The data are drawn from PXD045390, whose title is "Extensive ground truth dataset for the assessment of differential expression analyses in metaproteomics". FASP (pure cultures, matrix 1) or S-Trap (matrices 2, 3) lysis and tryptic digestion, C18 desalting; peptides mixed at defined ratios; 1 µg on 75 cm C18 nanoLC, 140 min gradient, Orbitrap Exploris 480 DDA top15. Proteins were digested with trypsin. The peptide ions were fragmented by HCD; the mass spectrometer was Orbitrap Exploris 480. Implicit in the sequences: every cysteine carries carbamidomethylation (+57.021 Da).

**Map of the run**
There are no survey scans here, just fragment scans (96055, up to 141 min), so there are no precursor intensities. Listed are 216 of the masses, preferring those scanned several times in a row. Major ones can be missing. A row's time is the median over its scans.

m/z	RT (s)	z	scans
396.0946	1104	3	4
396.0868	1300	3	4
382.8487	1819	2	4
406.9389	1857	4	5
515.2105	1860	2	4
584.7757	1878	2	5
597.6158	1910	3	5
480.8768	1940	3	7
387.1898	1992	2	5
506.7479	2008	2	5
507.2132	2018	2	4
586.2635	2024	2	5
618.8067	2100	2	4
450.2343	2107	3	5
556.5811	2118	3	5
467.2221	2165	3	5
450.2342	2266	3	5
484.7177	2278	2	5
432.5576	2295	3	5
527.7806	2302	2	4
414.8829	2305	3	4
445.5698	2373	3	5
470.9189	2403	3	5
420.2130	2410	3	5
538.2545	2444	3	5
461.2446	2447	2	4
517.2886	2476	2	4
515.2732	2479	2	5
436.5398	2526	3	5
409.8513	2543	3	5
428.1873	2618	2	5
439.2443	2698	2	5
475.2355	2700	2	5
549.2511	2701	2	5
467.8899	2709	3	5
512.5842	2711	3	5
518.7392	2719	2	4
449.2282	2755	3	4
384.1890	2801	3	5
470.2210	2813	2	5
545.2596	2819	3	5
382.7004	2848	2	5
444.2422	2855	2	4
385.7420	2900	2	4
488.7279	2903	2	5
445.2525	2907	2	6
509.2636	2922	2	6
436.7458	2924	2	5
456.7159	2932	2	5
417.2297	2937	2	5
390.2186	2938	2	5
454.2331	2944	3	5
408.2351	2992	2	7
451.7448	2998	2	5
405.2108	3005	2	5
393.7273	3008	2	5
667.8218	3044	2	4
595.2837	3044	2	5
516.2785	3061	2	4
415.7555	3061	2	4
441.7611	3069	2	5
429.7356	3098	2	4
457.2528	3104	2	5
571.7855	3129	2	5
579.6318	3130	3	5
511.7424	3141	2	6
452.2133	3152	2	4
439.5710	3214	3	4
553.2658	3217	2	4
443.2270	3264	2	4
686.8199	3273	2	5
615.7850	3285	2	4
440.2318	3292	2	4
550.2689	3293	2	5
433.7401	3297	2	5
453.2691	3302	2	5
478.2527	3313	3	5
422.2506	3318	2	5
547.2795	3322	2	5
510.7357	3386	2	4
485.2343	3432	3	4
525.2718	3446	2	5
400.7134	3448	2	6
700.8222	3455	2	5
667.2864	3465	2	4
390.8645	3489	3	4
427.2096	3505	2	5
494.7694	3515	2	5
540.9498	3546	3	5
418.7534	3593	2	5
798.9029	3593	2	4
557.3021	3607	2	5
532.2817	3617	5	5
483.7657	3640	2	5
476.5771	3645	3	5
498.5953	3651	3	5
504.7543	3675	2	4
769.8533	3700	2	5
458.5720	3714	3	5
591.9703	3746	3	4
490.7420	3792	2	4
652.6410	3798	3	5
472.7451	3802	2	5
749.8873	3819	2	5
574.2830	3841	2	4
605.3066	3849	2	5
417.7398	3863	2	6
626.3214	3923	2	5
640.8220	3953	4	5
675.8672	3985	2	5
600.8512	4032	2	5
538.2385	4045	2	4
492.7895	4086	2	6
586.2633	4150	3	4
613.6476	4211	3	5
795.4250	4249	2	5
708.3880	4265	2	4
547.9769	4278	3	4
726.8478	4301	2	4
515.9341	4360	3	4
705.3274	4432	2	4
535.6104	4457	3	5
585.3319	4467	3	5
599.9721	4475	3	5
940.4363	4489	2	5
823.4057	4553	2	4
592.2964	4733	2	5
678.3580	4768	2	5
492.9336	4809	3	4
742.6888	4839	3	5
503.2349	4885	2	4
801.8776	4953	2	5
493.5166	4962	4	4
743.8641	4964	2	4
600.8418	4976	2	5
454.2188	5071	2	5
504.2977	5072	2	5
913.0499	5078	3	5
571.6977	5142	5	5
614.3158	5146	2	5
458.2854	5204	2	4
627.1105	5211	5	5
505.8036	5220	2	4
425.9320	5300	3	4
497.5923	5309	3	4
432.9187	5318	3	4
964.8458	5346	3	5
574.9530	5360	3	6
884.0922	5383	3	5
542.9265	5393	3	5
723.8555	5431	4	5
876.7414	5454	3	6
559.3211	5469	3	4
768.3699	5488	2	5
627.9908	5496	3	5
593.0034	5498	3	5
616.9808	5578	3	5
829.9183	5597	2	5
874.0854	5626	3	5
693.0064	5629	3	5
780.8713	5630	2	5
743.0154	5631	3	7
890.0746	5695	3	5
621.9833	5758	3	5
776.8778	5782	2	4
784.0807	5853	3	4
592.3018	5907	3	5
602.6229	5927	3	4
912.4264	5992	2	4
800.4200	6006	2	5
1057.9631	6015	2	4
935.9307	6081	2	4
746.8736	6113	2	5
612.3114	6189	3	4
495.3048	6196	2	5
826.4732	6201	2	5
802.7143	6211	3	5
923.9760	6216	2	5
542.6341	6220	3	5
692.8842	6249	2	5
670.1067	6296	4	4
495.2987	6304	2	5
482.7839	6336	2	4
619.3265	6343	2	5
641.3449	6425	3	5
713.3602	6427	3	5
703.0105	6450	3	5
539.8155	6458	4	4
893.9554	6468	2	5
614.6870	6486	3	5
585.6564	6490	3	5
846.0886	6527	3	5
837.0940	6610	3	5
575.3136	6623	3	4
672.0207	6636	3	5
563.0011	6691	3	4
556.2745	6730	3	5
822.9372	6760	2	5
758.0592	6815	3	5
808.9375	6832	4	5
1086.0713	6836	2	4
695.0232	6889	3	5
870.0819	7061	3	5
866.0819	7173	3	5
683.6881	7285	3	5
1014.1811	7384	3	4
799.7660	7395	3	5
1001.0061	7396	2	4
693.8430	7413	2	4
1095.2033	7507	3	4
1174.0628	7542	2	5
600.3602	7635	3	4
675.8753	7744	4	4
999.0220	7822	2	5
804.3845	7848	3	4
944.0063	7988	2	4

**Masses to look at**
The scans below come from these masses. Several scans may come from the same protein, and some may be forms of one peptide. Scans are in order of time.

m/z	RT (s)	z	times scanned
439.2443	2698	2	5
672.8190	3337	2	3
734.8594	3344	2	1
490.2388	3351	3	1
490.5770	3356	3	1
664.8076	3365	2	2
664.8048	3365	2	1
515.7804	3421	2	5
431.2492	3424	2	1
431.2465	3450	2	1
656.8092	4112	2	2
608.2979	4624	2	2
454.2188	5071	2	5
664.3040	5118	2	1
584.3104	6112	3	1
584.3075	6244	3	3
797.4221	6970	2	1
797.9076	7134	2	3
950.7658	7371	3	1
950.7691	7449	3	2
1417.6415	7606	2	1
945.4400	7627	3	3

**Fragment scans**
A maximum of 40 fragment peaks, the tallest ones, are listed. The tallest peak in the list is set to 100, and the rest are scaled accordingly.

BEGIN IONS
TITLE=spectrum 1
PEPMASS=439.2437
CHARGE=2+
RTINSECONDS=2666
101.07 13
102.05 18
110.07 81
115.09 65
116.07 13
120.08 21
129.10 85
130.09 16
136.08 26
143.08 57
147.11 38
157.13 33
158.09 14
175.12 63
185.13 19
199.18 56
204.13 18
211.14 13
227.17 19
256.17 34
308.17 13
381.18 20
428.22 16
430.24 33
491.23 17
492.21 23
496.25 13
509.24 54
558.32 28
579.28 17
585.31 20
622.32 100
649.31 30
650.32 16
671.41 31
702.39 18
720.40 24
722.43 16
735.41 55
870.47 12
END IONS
What each peak is:
147.11: y1
381.18: y3
509.24: y4
622.32: y5
735.41: y6
143.08: b2
256.17: b3
129.10: y1-H2O
130.09: y1-NH3
491.23: y4-H2O
492.21: y4-NH3
558.32: y5-CH4SO
671.41: y6-CH4SO
115.09: a2
430.24: p-H2O^2
157.13: internal-AL-CO
185.13: internal-AL
199.18: internal-LL-CO
227.17: internal-LL
101.07: immonium Q
Assignment: AALLQM[Oxidation]SK (99%)

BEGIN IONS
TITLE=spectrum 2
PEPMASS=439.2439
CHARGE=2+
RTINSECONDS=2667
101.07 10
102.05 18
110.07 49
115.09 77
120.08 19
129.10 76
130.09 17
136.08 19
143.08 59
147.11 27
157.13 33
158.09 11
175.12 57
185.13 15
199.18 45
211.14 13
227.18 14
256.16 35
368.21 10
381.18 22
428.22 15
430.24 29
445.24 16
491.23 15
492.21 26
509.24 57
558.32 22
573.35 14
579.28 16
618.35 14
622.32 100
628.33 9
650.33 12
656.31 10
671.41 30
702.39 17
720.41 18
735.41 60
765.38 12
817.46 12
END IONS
The same precursor as scan 1 and at about the same time. Recurring here: scan 1's b2, b3, y1, y3, y4, y5 and y6.
What each peak is:
147.11: y1
381.18: y3
509.24: y4
622.32: y5
735.41: y6
368.21: y6^2
143.08: b2
256.16: b3
129.10: y1-H2O
130.09: y1-NH3
445.24: y4-CH4SO
491.23: y4-H2O
492.21: y4-NH3
558.32: y5-CH4SO
671.41: y6-CH4SO
115.09: a2
430.24: p-H2O^2
157.13: internal-AL-CO
185.13: internal-AL
199.18: internal-LL-CO
227.18: internal-LL
101.07: immonium Q
Assignment: AALLQM[Oxidation]SK (99%)

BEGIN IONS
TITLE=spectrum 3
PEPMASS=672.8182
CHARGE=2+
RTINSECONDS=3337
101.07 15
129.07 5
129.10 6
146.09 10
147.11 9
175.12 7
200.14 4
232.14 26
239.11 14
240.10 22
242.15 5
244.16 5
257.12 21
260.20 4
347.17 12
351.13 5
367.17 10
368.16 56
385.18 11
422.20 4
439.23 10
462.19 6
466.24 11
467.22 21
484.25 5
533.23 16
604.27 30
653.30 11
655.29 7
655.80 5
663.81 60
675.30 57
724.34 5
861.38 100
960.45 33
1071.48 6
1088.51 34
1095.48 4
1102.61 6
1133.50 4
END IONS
What each peak is:
175.12: y1
232.14: y2
347.17: y3
462.19: y4
533.23: y5
604.27: y6
675.30: y7
861.38: y8
960.45: y9
1088.51: y10
257.12: b2
385.18: b3
484.25: b4
1071.48: y10-NH3
239.11: b2-H2O
240.10: b2-NH3
367.17: b3-H2O
368.16: b3-NH3
466.24: b4-H2O
467.22: b4-NH3
653.30: b5-NH3
724.34: b6-NH3
1095.48: b10-H2O
101.07: a1
663.81: p-H2O^2
Assignment: QQQVWAAADDGR (99%)

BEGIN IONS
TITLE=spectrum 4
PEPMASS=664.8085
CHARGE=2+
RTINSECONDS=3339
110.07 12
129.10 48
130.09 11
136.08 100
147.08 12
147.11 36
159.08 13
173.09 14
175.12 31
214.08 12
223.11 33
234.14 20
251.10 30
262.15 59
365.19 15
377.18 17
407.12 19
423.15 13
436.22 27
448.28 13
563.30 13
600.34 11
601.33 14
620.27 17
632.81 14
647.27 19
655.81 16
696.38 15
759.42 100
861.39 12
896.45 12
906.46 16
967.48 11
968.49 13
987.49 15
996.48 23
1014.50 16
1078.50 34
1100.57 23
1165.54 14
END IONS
What each peak is:
147.11: y1
234.14: y2
448.28: y4
563.30: y5
759.42: y7
906.46: y8
1078.50: y10
1165.54: y11
251.10: b2
423.15: b4
129.10: y1-H2O
130.09: y1-NH3
1014.50: y10-CH4SO
223.11: a2
407.12: internal-SGDM[Oxidation]
136.08: immonium Y
Assignment: YSGDM[Oxidation]PVDTLSK (99%)

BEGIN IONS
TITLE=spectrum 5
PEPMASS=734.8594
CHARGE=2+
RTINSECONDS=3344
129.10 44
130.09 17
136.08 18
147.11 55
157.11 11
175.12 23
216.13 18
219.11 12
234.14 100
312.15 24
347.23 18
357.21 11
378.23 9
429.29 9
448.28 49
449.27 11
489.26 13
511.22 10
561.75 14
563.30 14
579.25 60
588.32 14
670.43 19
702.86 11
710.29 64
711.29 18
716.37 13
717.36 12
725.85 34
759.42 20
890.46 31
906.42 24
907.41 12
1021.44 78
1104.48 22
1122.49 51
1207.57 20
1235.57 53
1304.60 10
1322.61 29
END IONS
Compared with scan 4, this peptide measures about 140.10 Da heavier. The peaks in common include scan 4's y1, y2, y4, y5 and y7.
What each peak is:
147.11: y1
234.14: y2
347.23: y3
448.28: y4
563.30: y5
759.42: y7
890.46: y8
579.25: b5
710.29: b6
906.42: b8
1021.44: b9
511.22: b9^2
1122.49: b10
561.75: b10^2
1235.57: b11
1322.61: b12
129.10: y1-H2O
130.09: y1-NH3
216.13: y2-H2O
1104.48: b10-H2O
1304.60: b12-H2O
1207.57: a11
725.85: p-H2O^2
312.15: internal-PVD
136.08: immonium Y
Assignment: RYSGDMPVDTLSK (99%)

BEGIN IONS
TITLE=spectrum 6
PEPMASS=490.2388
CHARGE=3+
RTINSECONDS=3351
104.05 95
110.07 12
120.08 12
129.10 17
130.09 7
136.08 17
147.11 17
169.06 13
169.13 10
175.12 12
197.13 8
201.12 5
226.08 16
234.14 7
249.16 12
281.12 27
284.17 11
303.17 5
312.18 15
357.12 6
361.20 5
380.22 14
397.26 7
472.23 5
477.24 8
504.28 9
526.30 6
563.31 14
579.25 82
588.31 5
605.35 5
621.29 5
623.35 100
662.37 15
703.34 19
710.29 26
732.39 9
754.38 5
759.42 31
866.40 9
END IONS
The same neutral mass as scan 5, at another charge and at about the same time. Recurring here: scan 5's b5, b6, y1, y2, y5 and y7.
What each peak is:
147.11: y1
234.14: y2
563.31: y5
662.37: y6
759.42: y7
380.22: y7^2
579.25: b5
710.29: b6
129.10: y1-H2O
130.09: y1-NH3
281.12: b5-H2O^2
169.13: internal-PV-CO
197.13: internal-PV
201.12: internal-LS
104.05: immonium M
136.08: immonium Y
Assignment: RYSGDMPVDTLSK (99%)

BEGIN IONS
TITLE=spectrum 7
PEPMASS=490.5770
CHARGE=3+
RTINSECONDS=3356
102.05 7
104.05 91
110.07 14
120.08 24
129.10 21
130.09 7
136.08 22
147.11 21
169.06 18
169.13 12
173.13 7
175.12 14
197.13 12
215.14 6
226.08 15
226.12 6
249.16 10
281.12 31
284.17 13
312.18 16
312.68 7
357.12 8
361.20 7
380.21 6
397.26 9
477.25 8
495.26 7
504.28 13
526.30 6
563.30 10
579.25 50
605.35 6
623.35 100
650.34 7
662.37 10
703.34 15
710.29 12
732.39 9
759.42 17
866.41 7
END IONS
What each peak is:
147.11: y1
563.30: y5
662.37: y6
759.42: y7
380.21: y7^2
579.25: b5
710.29: b6
129.10: y1-H2O
130.09: y1-NH3
281.12: b5-H2O^2
169.13: internal-PV-CO
197.13: internal-PV
215.14: internal-TL
104.05: immonium M
136.08: immonium Y
Assignment: RYSGDMPVDTLSK selected as M+1 (90%)

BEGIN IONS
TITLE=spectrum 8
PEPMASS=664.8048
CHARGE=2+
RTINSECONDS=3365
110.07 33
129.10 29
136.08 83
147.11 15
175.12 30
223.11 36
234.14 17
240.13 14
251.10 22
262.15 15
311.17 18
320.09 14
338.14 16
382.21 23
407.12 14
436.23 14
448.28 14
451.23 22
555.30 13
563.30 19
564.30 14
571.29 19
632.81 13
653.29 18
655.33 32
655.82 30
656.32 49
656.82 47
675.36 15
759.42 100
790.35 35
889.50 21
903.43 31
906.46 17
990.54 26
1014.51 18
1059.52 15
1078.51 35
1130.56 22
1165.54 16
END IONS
The same precursor as scan 4 and at about the same time. The peaks in common include scan 4's y1, y2, y4, y5, y7, y8, y10 and y11.
What each peak is:
147.11: y1
234.14: y2
448.28: y4
563.30: y5
759.42: y7
906.46: y8
1078.51: y10
1165.54: y11
251.10: b2
129.10: y1-H2O
1014.51: y10-CH4SO
223.11: a2
632.81: p-CH4SO^2
320.09: internal-GDM[Oxidation]
407.12: internal-SGDM[Oxidation]
136.08: immonium Y
Assignment: YSGDM[Oxidation]PVDTLSK (99%)

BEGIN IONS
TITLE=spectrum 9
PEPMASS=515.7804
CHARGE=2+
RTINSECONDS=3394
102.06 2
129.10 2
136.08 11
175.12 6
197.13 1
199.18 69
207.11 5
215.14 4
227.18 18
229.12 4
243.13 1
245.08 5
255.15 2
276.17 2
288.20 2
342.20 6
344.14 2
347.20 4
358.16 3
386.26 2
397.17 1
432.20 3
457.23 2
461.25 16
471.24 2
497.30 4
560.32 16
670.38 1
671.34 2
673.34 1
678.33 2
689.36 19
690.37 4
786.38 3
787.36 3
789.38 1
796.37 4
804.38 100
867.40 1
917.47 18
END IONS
What each peak is:
175.12: y1
276.17: y2
347.20: y3
461.25: y4
560.32: y5
689.36: y6
804.38: y7
917.47: y8
227.18: b2
342.20: b3
471.24: b4
671.34: y6-H2O
786.38: y7-H2O
787.36: y7-NH3
199.18: a2
229.12: internal-LD
245.08: internal-DE
344.14: internal-DEV
358.16: internal-LDE
457.23: internal-LDEV
102.06: immonium E
Assignment: LLDEVNATR (99%)

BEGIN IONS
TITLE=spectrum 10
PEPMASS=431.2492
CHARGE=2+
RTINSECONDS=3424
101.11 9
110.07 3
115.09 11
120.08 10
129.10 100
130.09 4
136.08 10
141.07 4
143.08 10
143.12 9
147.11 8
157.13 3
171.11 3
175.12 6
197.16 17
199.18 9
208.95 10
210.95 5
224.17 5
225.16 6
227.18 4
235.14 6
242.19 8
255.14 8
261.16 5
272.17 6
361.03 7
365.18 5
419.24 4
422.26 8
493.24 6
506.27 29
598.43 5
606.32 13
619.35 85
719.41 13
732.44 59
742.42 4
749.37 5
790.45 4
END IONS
Relative to scan 1, the neutral mass is about 15.99 Da lighter. The peaks in common include that scan's b2 and y1. Shifted by that mass: that scan's y3 to 365.18, y4 to 493.24, y5 to 606.32, y6 to 719.41.
What each peak is:
147.11: y1
365.18: y3
493.24: y4
606.32: y5
719.41: y6
790.45: y7
143.08: b2
129.10: y1-H2O
130.09: y1-NH3
115.09: a2
101.11: immonium K
Assignment: AALLQMSK (90%)

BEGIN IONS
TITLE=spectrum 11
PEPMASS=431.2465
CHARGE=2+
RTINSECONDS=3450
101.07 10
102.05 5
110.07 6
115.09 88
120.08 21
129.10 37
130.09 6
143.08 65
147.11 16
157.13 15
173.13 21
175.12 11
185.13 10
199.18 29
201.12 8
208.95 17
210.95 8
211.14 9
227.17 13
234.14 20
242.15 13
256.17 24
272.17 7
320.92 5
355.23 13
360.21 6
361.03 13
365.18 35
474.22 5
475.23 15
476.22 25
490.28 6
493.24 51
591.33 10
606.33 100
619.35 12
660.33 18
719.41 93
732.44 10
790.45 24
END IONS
The same precursor as scan 10 and at about the same time. Recurring here: scan 10's b2, y1, y3, y4, y5, y6 and y7.
What each peak is:
147.11: y1
234.14: y2
365.18: y3
493.24: y4
606.33: y5
719.41: y6
360.21: y6^2
790.45: y7
143.08: b2
256.17: b3
129.10: y1-H2O
130.09: y1-NH3
475.23: y4-H2O
476.22: y4-NH3
115.09: a2
157.13: internal-AL-CO
185.13: internal-AL
199.18: internal-LL-CO
227.17: internal-LL
242.15: internal-LQ
355.23: internal-LLQ
101.07: immonium Q
Assignment: AALLQMSK (99%)

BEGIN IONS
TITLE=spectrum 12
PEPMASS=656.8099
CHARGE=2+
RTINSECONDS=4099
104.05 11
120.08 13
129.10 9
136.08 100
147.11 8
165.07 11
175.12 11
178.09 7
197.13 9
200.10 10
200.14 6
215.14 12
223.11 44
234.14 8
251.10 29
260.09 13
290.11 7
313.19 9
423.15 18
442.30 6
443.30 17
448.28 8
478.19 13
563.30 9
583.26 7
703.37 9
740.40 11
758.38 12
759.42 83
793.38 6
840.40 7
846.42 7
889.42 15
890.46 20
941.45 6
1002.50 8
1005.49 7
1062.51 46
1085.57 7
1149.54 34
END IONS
Against scan 8, the neutral mass is about 15.99 Da lighter. Shared peaks include that scan's b2, y1, y2, y4, y5 and y7. Moved by the same mass: that scan's y8 to 890.46, y10 to 1062.51, y11 to 1149.54.
What each peak is:
147.11: y1
234.14: y2
448.28: y4
563.30: y5
759.42: y7
890.46: y8
1005.49: y9
1062.51: y10
1149.54: y11
251.10: b2
423.15: b4
129.10: y1-H2O
290.11: b3-H2O
223.11: a2
197.13: internal-PV
215.14: internal-TL
260.09: internal-SGD
104.05: immonium M
136.08: immonium Y
Assignment: YSGDMPVDTLSK (99%)

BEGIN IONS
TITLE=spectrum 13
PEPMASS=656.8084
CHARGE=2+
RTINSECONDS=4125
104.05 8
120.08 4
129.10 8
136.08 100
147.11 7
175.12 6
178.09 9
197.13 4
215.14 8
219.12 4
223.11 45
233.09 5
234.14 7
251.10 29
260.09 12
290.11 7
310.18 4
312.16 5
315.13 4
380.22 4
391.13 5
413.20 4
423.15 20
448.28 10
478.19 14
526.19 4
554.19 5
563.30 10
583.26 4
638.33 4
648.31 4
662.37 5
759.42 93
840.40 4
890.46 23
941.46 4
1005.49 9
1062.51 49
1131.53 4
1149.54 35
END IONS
Same precursor as scan 12 and at about the same time. Recurring here: that scan's y2, y4, y5, y7, y8, y9, y10 and y11.
What each peak is:
147.11: y1
234.14: y2
448.28: y4
563.30: y5
662.37: y6
759.42: y7
380.22: y7^2
890.46: y8
1005.49: y9
1062.51: y10
1149.54: y11
251.10: b2
423.15: b4
554.19: b5
129.10: y1-H2O
1131.53: y11-H2O
233.09: b2-H2O
290.11: b3-H2O
223.11: a2
526.19: a5
197.13: internal-PV
215.14: internal-TL
260.09: internal-SGD
312.16: internal-PVD
391.13: internal-SGDM
413.20: internal-PVDT
104.05: immonium M
136.08: immonium Y
Assignment: YSGDMPVDTLSK (99%)

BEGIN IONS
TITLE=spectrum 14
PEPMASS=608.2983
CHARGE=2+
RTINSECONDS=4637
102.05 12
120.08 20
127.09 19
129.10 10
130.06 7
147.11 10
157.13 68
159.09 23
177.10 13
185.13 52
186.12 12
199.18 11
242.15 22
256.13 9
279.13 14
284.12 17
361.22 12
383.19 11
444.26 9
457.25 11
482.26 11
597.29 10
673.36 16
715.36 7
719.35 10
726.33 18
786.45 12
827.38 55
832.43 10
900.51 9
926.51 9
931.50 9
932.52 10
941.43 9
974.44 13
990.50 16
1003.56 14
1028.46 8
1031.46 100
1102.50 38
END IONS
What each peak is:
147.11: y1
482.26: y4
597.29: y5
726.33: y6
827.38: y7
974.44: y8
1031.46: y9
1102.50: y10
185.13: b2
242.15: b3
129.10: y1-H2O
157.13: a2
102.05: immonium E
120.08: immonium F
Assignment: LAGFTEDSFTK (99%)
Further peaks fit a co-eluting peptide: LLGM[Oxidation]IQTPATR [z=2] - y4 444.26, y6 673.36, y7 786.45, y9 990.50

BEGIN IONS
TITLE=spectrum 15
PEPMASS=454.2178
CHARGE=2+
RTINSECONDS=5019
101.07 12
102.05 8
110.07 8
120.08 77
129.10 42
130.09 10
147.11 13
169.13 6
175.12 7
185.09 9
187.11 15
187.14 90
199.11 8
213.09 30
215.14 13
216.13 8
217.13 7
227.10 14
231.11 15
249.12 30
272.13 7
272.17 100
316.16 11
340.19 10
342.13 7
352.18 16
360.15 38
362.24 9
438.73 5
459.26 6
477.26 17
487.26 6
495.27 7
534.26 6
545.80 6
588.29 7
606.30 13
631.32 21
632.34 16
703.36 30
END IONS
What each peak is:
175.12: y1
272.17: y2
534.26: y4
631.32: y5
316.16: y5^2
102.05: a1
249.12: a2
360.15: internal-PFD
120.08: immonium F
Assignment: EFPFDPR (95%)
Further peaks fit a co-eluting peptide: TIGDVLKHPELFPDPEDSKK [z=5] - y1 147.11, b2 215.14, y3 362.24, y4 477.26, y5 606.30, y6 703.36

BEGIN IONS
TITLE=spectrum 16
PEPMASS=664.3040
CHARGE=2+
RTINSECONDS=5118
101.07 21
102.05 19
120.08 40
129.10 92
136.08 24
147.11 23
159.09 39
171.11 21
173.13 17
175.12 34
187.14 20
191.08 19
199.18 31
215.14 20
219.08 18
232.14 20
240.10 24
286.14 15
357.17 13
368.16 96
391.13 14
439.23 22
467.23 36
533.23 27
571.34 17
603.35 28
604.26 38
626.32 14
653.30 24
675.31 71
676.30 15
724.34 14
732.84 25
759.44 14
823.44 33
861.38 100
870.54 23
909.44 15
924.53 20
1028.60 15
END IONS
Relative to scan 3, this peptide measures about 17.03 Da lighter. Recurring here: that scan's y1, y2, y5, y6, y7 and y8. Shifted by that mass: scan 3's b2 to 240.10, b3 to 368.16, b4 to 467.23.
What each peak is:
175.12: y1
232.14: y2
533.23: y5
604.26: y6
675.31: y7
861.38: y8
240.10: b2
368.16: b3
467.23: b4
653.30: b5
724.34: b6
439.23: a4
101.07: immonium Q
159.09: immonium W
Assignment: [Gln->pyro-Glu]-QQQVWAAADDGR (99%)

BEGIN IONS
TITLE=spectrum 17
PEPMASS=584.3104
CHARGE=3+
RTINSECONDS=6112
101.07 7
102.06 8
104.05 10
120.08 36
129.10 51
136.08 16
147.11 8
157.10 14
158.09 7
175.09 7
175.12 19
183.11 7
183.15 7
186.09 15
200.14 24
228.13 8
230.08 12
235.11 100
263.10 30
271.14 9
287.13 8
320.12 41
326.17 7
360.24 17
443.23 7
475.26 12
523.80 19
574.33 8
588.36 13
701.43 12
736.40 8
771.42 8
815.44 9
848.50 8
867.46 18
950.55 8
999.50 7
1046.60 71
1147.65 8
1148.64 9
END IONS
What each peak is:
175.12: y1
360.24: y3
475.26: y4
701.43: y6
848.50: y7
1046.60: y9
523.80: y9^2
1147.65: y10
574.33: y10^2
263.10: b2
320.12: b3
158.09: y1-NH3
736.40: y14-NH3^2
235.11: a2
129.10: internal-GV-CO
157.10: internal-GV
186.09: internal-NA
271.14: internal-GVN
287.13: internal-NAT
120.08: immonium F
Assignment: DFGVNATPTFLIN[Deamidated]GKR (65%); DFGVNATPTFIIN[Deamidated]GKR (30%)

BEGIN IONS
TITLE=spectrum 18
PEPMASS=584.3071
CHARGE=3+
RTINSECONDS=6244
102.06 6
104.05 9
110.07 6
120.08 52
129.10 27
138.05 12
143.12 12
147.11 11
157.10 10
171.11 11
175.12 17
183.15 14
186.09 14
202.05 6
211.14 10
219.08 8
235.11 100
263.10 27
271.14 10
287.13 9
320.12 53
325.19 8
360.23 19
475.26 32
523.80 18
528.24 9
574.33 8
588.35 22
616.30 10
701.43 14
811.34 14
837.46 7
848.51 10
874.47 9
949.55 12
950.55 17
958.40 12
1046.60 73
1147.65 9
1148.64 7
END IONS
What each peak is:
175.12: y1
360.23: y3
475.26: y4
588.35: y5
701.43: y6
848.51: y7
949.55: y8
1046.60: y9
523.80: y9^2
1147.65: y10
574.33: y10^2
263.10: b2
320.12: b3
235.11: a2
129.10: internal-GV-CO
157.10: internal-GV
186.09: internal-NA
271.14: internal-GVN
287.13: internal-NAT
120.08: immonium F
Assignment: DFGVNATPTFLIN[Deamidated]GKR (65%); DFGVNATPTFIIN[Deamidated]GKR (30%)

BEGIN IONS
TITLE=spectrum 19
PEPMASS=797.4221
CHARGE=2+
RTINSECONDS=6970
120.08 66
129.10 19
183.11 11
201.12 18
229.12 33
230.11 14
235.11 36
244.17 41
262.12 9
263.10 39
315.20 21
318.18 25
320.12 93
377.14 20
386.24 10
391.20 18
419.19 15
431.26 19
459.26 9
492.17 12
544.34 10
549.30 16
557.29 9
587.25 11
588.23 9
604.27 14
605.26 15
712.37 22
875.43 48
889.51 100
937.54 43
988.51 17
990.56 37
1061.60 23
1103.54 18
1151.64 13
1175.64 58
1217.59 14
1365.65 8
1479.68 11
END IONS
What each peak is:
318.18: y3
431.26: y4
544.34: y5
889.51: y8
990.56: y9
1061.60: y10
1175.64: y11
263.10: b2
320.12: b3
419.19: b4
604.27: b6
129.10: y1-H2O
587.25: b6-NH3
235.11: a2
391.20: a4
120.08: immonium F
Assignment: DFGVNATPTFLINGK (60%); DFGVNATPTFIINGK (30%)
Further peaks fit a co-eluting peptide: IDFNDIYYYAAPK [z=2] - b2 229.12, y2 244.17, y3 315.20, y5 549.30, b5 605.26, y6 712.37, y7 875.43, y8 988.51, y9 1103.54, y10 1217.59, y12 1479.68

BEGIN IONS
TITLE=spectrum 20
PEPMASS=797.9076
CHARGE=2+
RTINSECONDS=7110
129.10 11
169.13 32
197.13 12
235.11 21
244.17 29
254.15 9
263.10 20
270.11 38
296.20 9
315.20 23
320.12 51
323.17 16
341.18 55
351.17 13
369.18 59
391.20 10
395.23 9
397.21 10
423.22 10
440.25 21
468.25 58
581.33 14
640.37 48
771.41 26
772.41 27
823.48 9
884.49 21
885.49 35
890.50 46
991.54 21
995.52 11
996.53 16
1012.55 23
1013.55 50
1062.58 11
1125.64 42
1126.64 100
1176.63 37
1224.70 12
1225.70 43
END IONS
What each peak is:
890.50: y8
991.54: y9
1062.58: y10
1176.63: y11
263.10: b2
320.12: b3
129.10: y1-H2O
235.11: a2
Assignment: DFGVNATPTFLIN[Deamidated]GK (50%); DFGVNATPTFIIN[Deamidated]GK (25%)

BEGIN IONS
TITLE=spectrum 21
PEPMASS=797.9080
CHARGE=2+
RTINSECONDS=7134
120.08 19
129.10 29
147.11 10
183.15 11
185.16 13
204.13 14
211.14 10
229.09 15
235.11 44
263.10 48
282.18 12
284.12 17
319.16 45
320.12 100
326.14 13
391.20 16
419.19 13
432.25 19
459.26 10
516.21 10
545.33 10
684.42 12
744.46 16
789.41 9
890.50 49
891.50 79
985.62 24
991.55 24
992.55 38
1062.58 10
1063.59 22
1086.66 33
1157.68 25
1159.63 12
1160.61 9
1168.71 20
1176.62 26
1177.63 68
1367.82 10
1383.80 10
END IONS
What each peak is:
147.11: y1
204.13: y2
319.16: y3
432.25: y4
545.33: y5
890.50: y8
991.55: y9
1062.58: y10
1176.62: y11
263.10: b2
320.12: b3
419.19: b4
129.10: y1-H2O
516.21: b5-NH3
235.11: a2
391.20: a4
120.08: immonium F
Assignment: DFGVNATPTFLIN[Deamidated]GK (65%); DFGVNATPTFIIN[Deamidated]GK (30%)

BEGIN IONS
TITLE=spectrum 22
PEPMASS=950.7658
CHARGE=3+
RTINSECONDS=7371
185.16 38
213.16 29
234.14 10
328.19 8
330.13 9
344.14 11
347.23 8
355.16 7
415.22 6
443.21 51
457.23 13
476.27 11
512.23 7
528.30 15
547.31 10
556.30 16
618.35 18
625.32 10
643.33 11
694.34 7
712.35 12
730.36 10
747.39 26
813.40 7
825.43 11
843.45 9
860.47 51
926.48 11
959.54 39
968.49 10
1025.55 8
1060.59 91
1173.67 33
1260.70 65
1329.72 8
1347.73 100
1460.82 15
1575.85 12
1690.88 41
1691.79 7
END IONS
What each peak is:
968.49: y8
Assignment: CNSSNPEQLSTPEQYFPMVSM[Oxidation]LFK (35%); CNSSNPEQLSTPEQYFPM[Oxidation]VSMLFK (20%)

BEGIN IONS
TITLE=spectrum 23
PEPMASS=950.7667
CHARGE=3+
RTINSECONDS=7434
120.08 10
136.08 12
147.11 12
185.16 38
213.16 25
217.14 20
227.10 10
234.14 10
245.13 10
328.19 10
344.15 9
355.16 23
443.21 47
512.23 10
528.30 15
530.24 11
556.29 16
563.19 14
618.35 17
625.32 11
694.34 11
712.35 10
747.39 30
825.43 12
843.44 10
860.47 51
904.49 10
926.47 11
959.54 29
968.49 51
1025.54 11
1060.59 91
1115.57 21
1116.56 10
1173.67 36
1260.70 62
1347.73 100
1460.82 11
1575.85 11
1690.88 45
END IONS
What each peak is:
147.11: y1
968.49: y8
1115.57: y9
563.19: b5
904.49: y8-CH4SO
120.08: immonium F
136.08: immonium Y
Assignment: CNSSNPEQLSTPEQYFPMVSM[Oxidation]LFK (40%); CNSSNPEQLSTPEQYFPM[Oxidation]VSMLFK (20%)

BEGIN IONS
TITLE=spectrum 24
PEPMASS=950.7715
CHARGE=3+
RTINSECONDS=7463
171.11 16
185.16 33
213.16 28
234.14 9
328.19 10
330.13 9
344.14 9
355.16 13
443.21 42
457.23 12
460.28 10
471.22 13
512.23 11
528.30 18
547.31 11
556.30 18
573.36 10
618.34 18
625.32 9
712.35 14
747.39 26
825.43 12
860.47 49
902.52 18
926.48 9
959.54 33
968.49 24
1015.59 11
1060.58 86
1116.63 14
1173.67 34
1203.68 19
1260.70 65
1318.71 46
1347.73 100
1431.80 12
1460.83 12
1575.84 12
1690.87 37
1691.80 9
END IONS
What each peak is:
968.49: y8
Assignment: CNSSNPEQLSTPEQYFPMVSM[Oxidation]LFK (35%); CNSSNPEQLSTPEQYFPM[Oxidation]VSMLFK (25%)

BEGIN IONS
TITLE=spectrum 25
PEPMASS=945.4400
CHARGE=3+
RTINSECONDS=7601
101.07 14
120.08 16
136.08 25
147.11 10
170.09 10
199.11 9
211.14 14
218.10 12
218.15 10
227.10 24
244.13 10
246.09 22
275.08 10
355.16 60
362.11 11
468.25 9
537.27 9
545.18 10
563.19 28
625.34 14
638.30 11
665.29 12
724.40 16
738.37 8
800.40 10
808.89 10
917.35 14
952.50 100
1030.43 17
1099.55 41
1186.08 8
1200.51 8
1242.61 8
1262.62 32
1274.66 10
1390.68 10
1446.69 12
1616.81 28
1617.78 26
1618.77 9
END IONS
What each peak is:
147.11: y1
625.34: y5
724.40: y6
952.50: y8
1099.55: y9
1262.62: y10
1390.68: y11
1616.81: y13
808.89: y13^2
275.08: b2
362.11: b3
563.19: b5
917.35: b8
1030.43: b9
468.25: y8-NH3^2
545.18: b5-H2O
1200.51: b11-H2O
199.11: internal-TP
227.10: internal-PE
355.16: internal-PEQ
665.29: internal-PEQYF
101.07: immonium Q
120.08: immonium F
136.08: immonium Y
Assignment: CNSSNPEQLSTPEQYFPMVSMLFK (90%)

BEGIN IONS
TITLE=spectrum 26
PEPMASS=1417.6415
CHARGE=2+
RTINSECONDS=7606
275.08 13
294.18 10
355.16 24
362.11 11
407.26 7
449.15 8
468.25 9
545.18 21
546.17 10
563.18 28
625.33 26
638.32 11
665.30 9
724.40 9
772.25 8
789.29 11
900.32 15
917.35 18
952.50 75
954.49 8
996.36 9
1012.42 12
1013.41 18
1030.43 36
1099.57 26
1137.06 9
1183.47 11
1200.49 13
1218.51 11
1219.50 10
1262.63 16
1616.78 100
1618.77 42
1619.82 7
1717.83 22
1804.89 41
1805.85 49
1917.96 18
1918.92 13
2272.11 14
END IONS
Same neutral mass as scan 25, at another charge and at about the same time. Recurring here: scan 25's b8, b9, y5, y6, y8, y9, y10 and y13.
What each peak is:
294.18: y2
407.26: y3
625.33: y5
724.40: y6
952.50: y8
1099.57: y9
1262.63: y10
1616.78: y13
1717.83: y14
1804.89: y15
1917.96: y16
2272.11: y19
275.08: b2
362.11: b3
449.15: b4
563.18: b5
789.29: b7
917.35: b8
1030.43: b9
1218.51: b11
545.18: b5-H2O
546.17: b5-NH3
772.25: b7-NH3
900.32: b8-NH3
1012.42: b9-H2O
1013.41: b9-NH3
1200.49: b11-H2O
355.16: internal-PEQ
468.25: internal-PEQL
665.30: internal-PEQYF
Assignment: CNSSNPEQLSTPEQYFPMVSMLFK (99%)

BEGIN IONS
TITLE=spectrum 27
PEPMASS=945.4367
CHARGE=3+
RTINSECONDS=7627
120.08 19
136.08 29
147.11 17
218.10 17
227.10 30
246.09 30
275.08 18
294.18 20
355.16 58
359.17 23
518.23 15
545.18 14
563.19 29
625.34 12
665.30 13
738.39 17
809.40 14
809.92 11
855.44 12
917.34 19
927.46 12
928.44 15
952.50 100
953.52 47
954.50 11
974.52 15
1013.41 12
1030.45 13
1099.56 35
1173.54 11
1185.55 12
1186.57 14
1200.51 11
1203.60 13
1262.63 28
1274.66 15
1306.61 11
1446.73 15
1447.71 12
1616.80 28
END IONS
Same precursor as scan 25 and at about the same time. Recurring here: that scan's b5, b8, y1, y5, y8, y9, y10 and y13.
What each peak is:
147.11: y1
294.18: y2
625.34: y5
855.44: y7
952.50: y8
1099.56: y9
1262.63: y10
1616.80: y13
275.08: b2
563.19: b5
917.34: b8
545.18: b5-H2O
1200.51: b11-H2O
227.10: internal-PE
355.16: internal-PEQ
120.08: immonium F
136.08: immonium Y
Assignment: CNSSNPEQLSTPEQYFPMVSMLFK (90%)

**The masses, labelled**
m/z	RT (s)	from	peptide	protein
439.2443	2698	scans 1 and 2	AALLQM[Oxidation]SK	Disulfide bond formation protein D (Q1MKC6)
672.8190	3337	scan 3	QQQVWAAADDGR	Disulfide bond formation protein D (Q1MKC6)
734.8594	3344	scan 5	RYSGDMPVDTLSK	Disulfide bond formation protein D (Q1MKC6)
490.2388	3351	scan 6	RYSGDMPVDTLSK	Disulfide bond formation protein D (Q1MKC6)
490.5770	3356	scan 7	RYSGDMPVDTLSK selected as M+1	Disulfide bond formation protein D (Q1MKC6)
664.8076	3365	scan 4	YSGDM[Oxidation]PVDTLSK	Disulfide bond formation protein D (Q1MKC6)
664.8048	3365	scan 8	YSGDM[Oxidation]PVDTLSK	Disulfide bond formation protein D (Q1MKC6)
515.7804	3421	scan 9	LLDEVNATR	Disulfide bond formation protein D (Q1MKC6)
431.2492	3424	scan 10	AALLQMSK	Disulfide bond formation protein D (Q1MKC6)
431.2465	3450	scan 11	AALLQMSK	Disulfide bond formation protein D (Q1MKC6)
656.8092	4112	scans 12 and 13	YSGDMPVDTLSK	Disulfide bond formation protein D (Q1MKC6)
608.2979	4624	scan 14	LAGFTEDSFTK	Disulfide bond formation protein D (Q1MKC6)
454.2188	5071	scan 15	EFPFDPR	Disulfide bond formation protein D (Q1MKC6)
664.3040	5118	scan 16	[Gln->pyro-Glu]-QQQVWAAADDGR	Disulfide bond formation protein D (Q1MKC6)
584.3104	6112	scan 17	DFGVNATPTFLIN[Deamidated]GKR (I or L uncertain)	Disulfide bond formation protein D (Q1MKC6)
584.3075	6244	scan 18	DFGVNATPTFLIN[Deamidated]GKR (I or L uncertain)	Disulfide bond formation protein D (Q1MKC6)
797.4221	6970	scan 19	DFGVNATPTFLINGK (I or L uncertain)	Disulfide bond formation protein D (Q1MKC6)
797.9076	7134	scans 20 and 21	DFGVNATPTFLIN[Deamidated]GK (I or L uncertain)	Disulfide bond formation protein D (Q1MKC6)
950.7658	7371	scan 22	CNSSNPEQLSTPEQYFPMVSM[Oxidation]LFK (only a guess)	Disulfide bond formation protein D (Q1MKC6), if the peptide is right
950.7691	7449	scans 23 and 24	CNSSNPEQLSTPEQYFPMVSM[Oxidation]LFK (only a guess)	Disulfide bond formation protein D (Q1MKC6), if the peptide is right
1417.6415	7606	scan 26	CNSSNPEQLSTPEQYFPMVSMLFK	Disulfide bond formation protein D (Q1MKC6)
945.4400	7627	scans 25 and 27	CNSSNPEQLSTPEQYFPMVSMLFK	Disulfide bond formation protein D (Q1MKC6)

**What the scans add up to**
- Scans 1, 2, 3, 4, 5, 6, 7, 8, 9, 10, 11, 12, 13, 14, 15, 16, 17, 18, 19, 21, 25, 26 and 27: 10 peptides of Disulfide bond formation protein D (RL1083, Q1MKC6, Rhizobium johnstonii). These scans cover residues 90-96, 106-160, 167-175 and 181-208 of its 214 residues. Scans 20, 22, 23 and 24 may belong here too.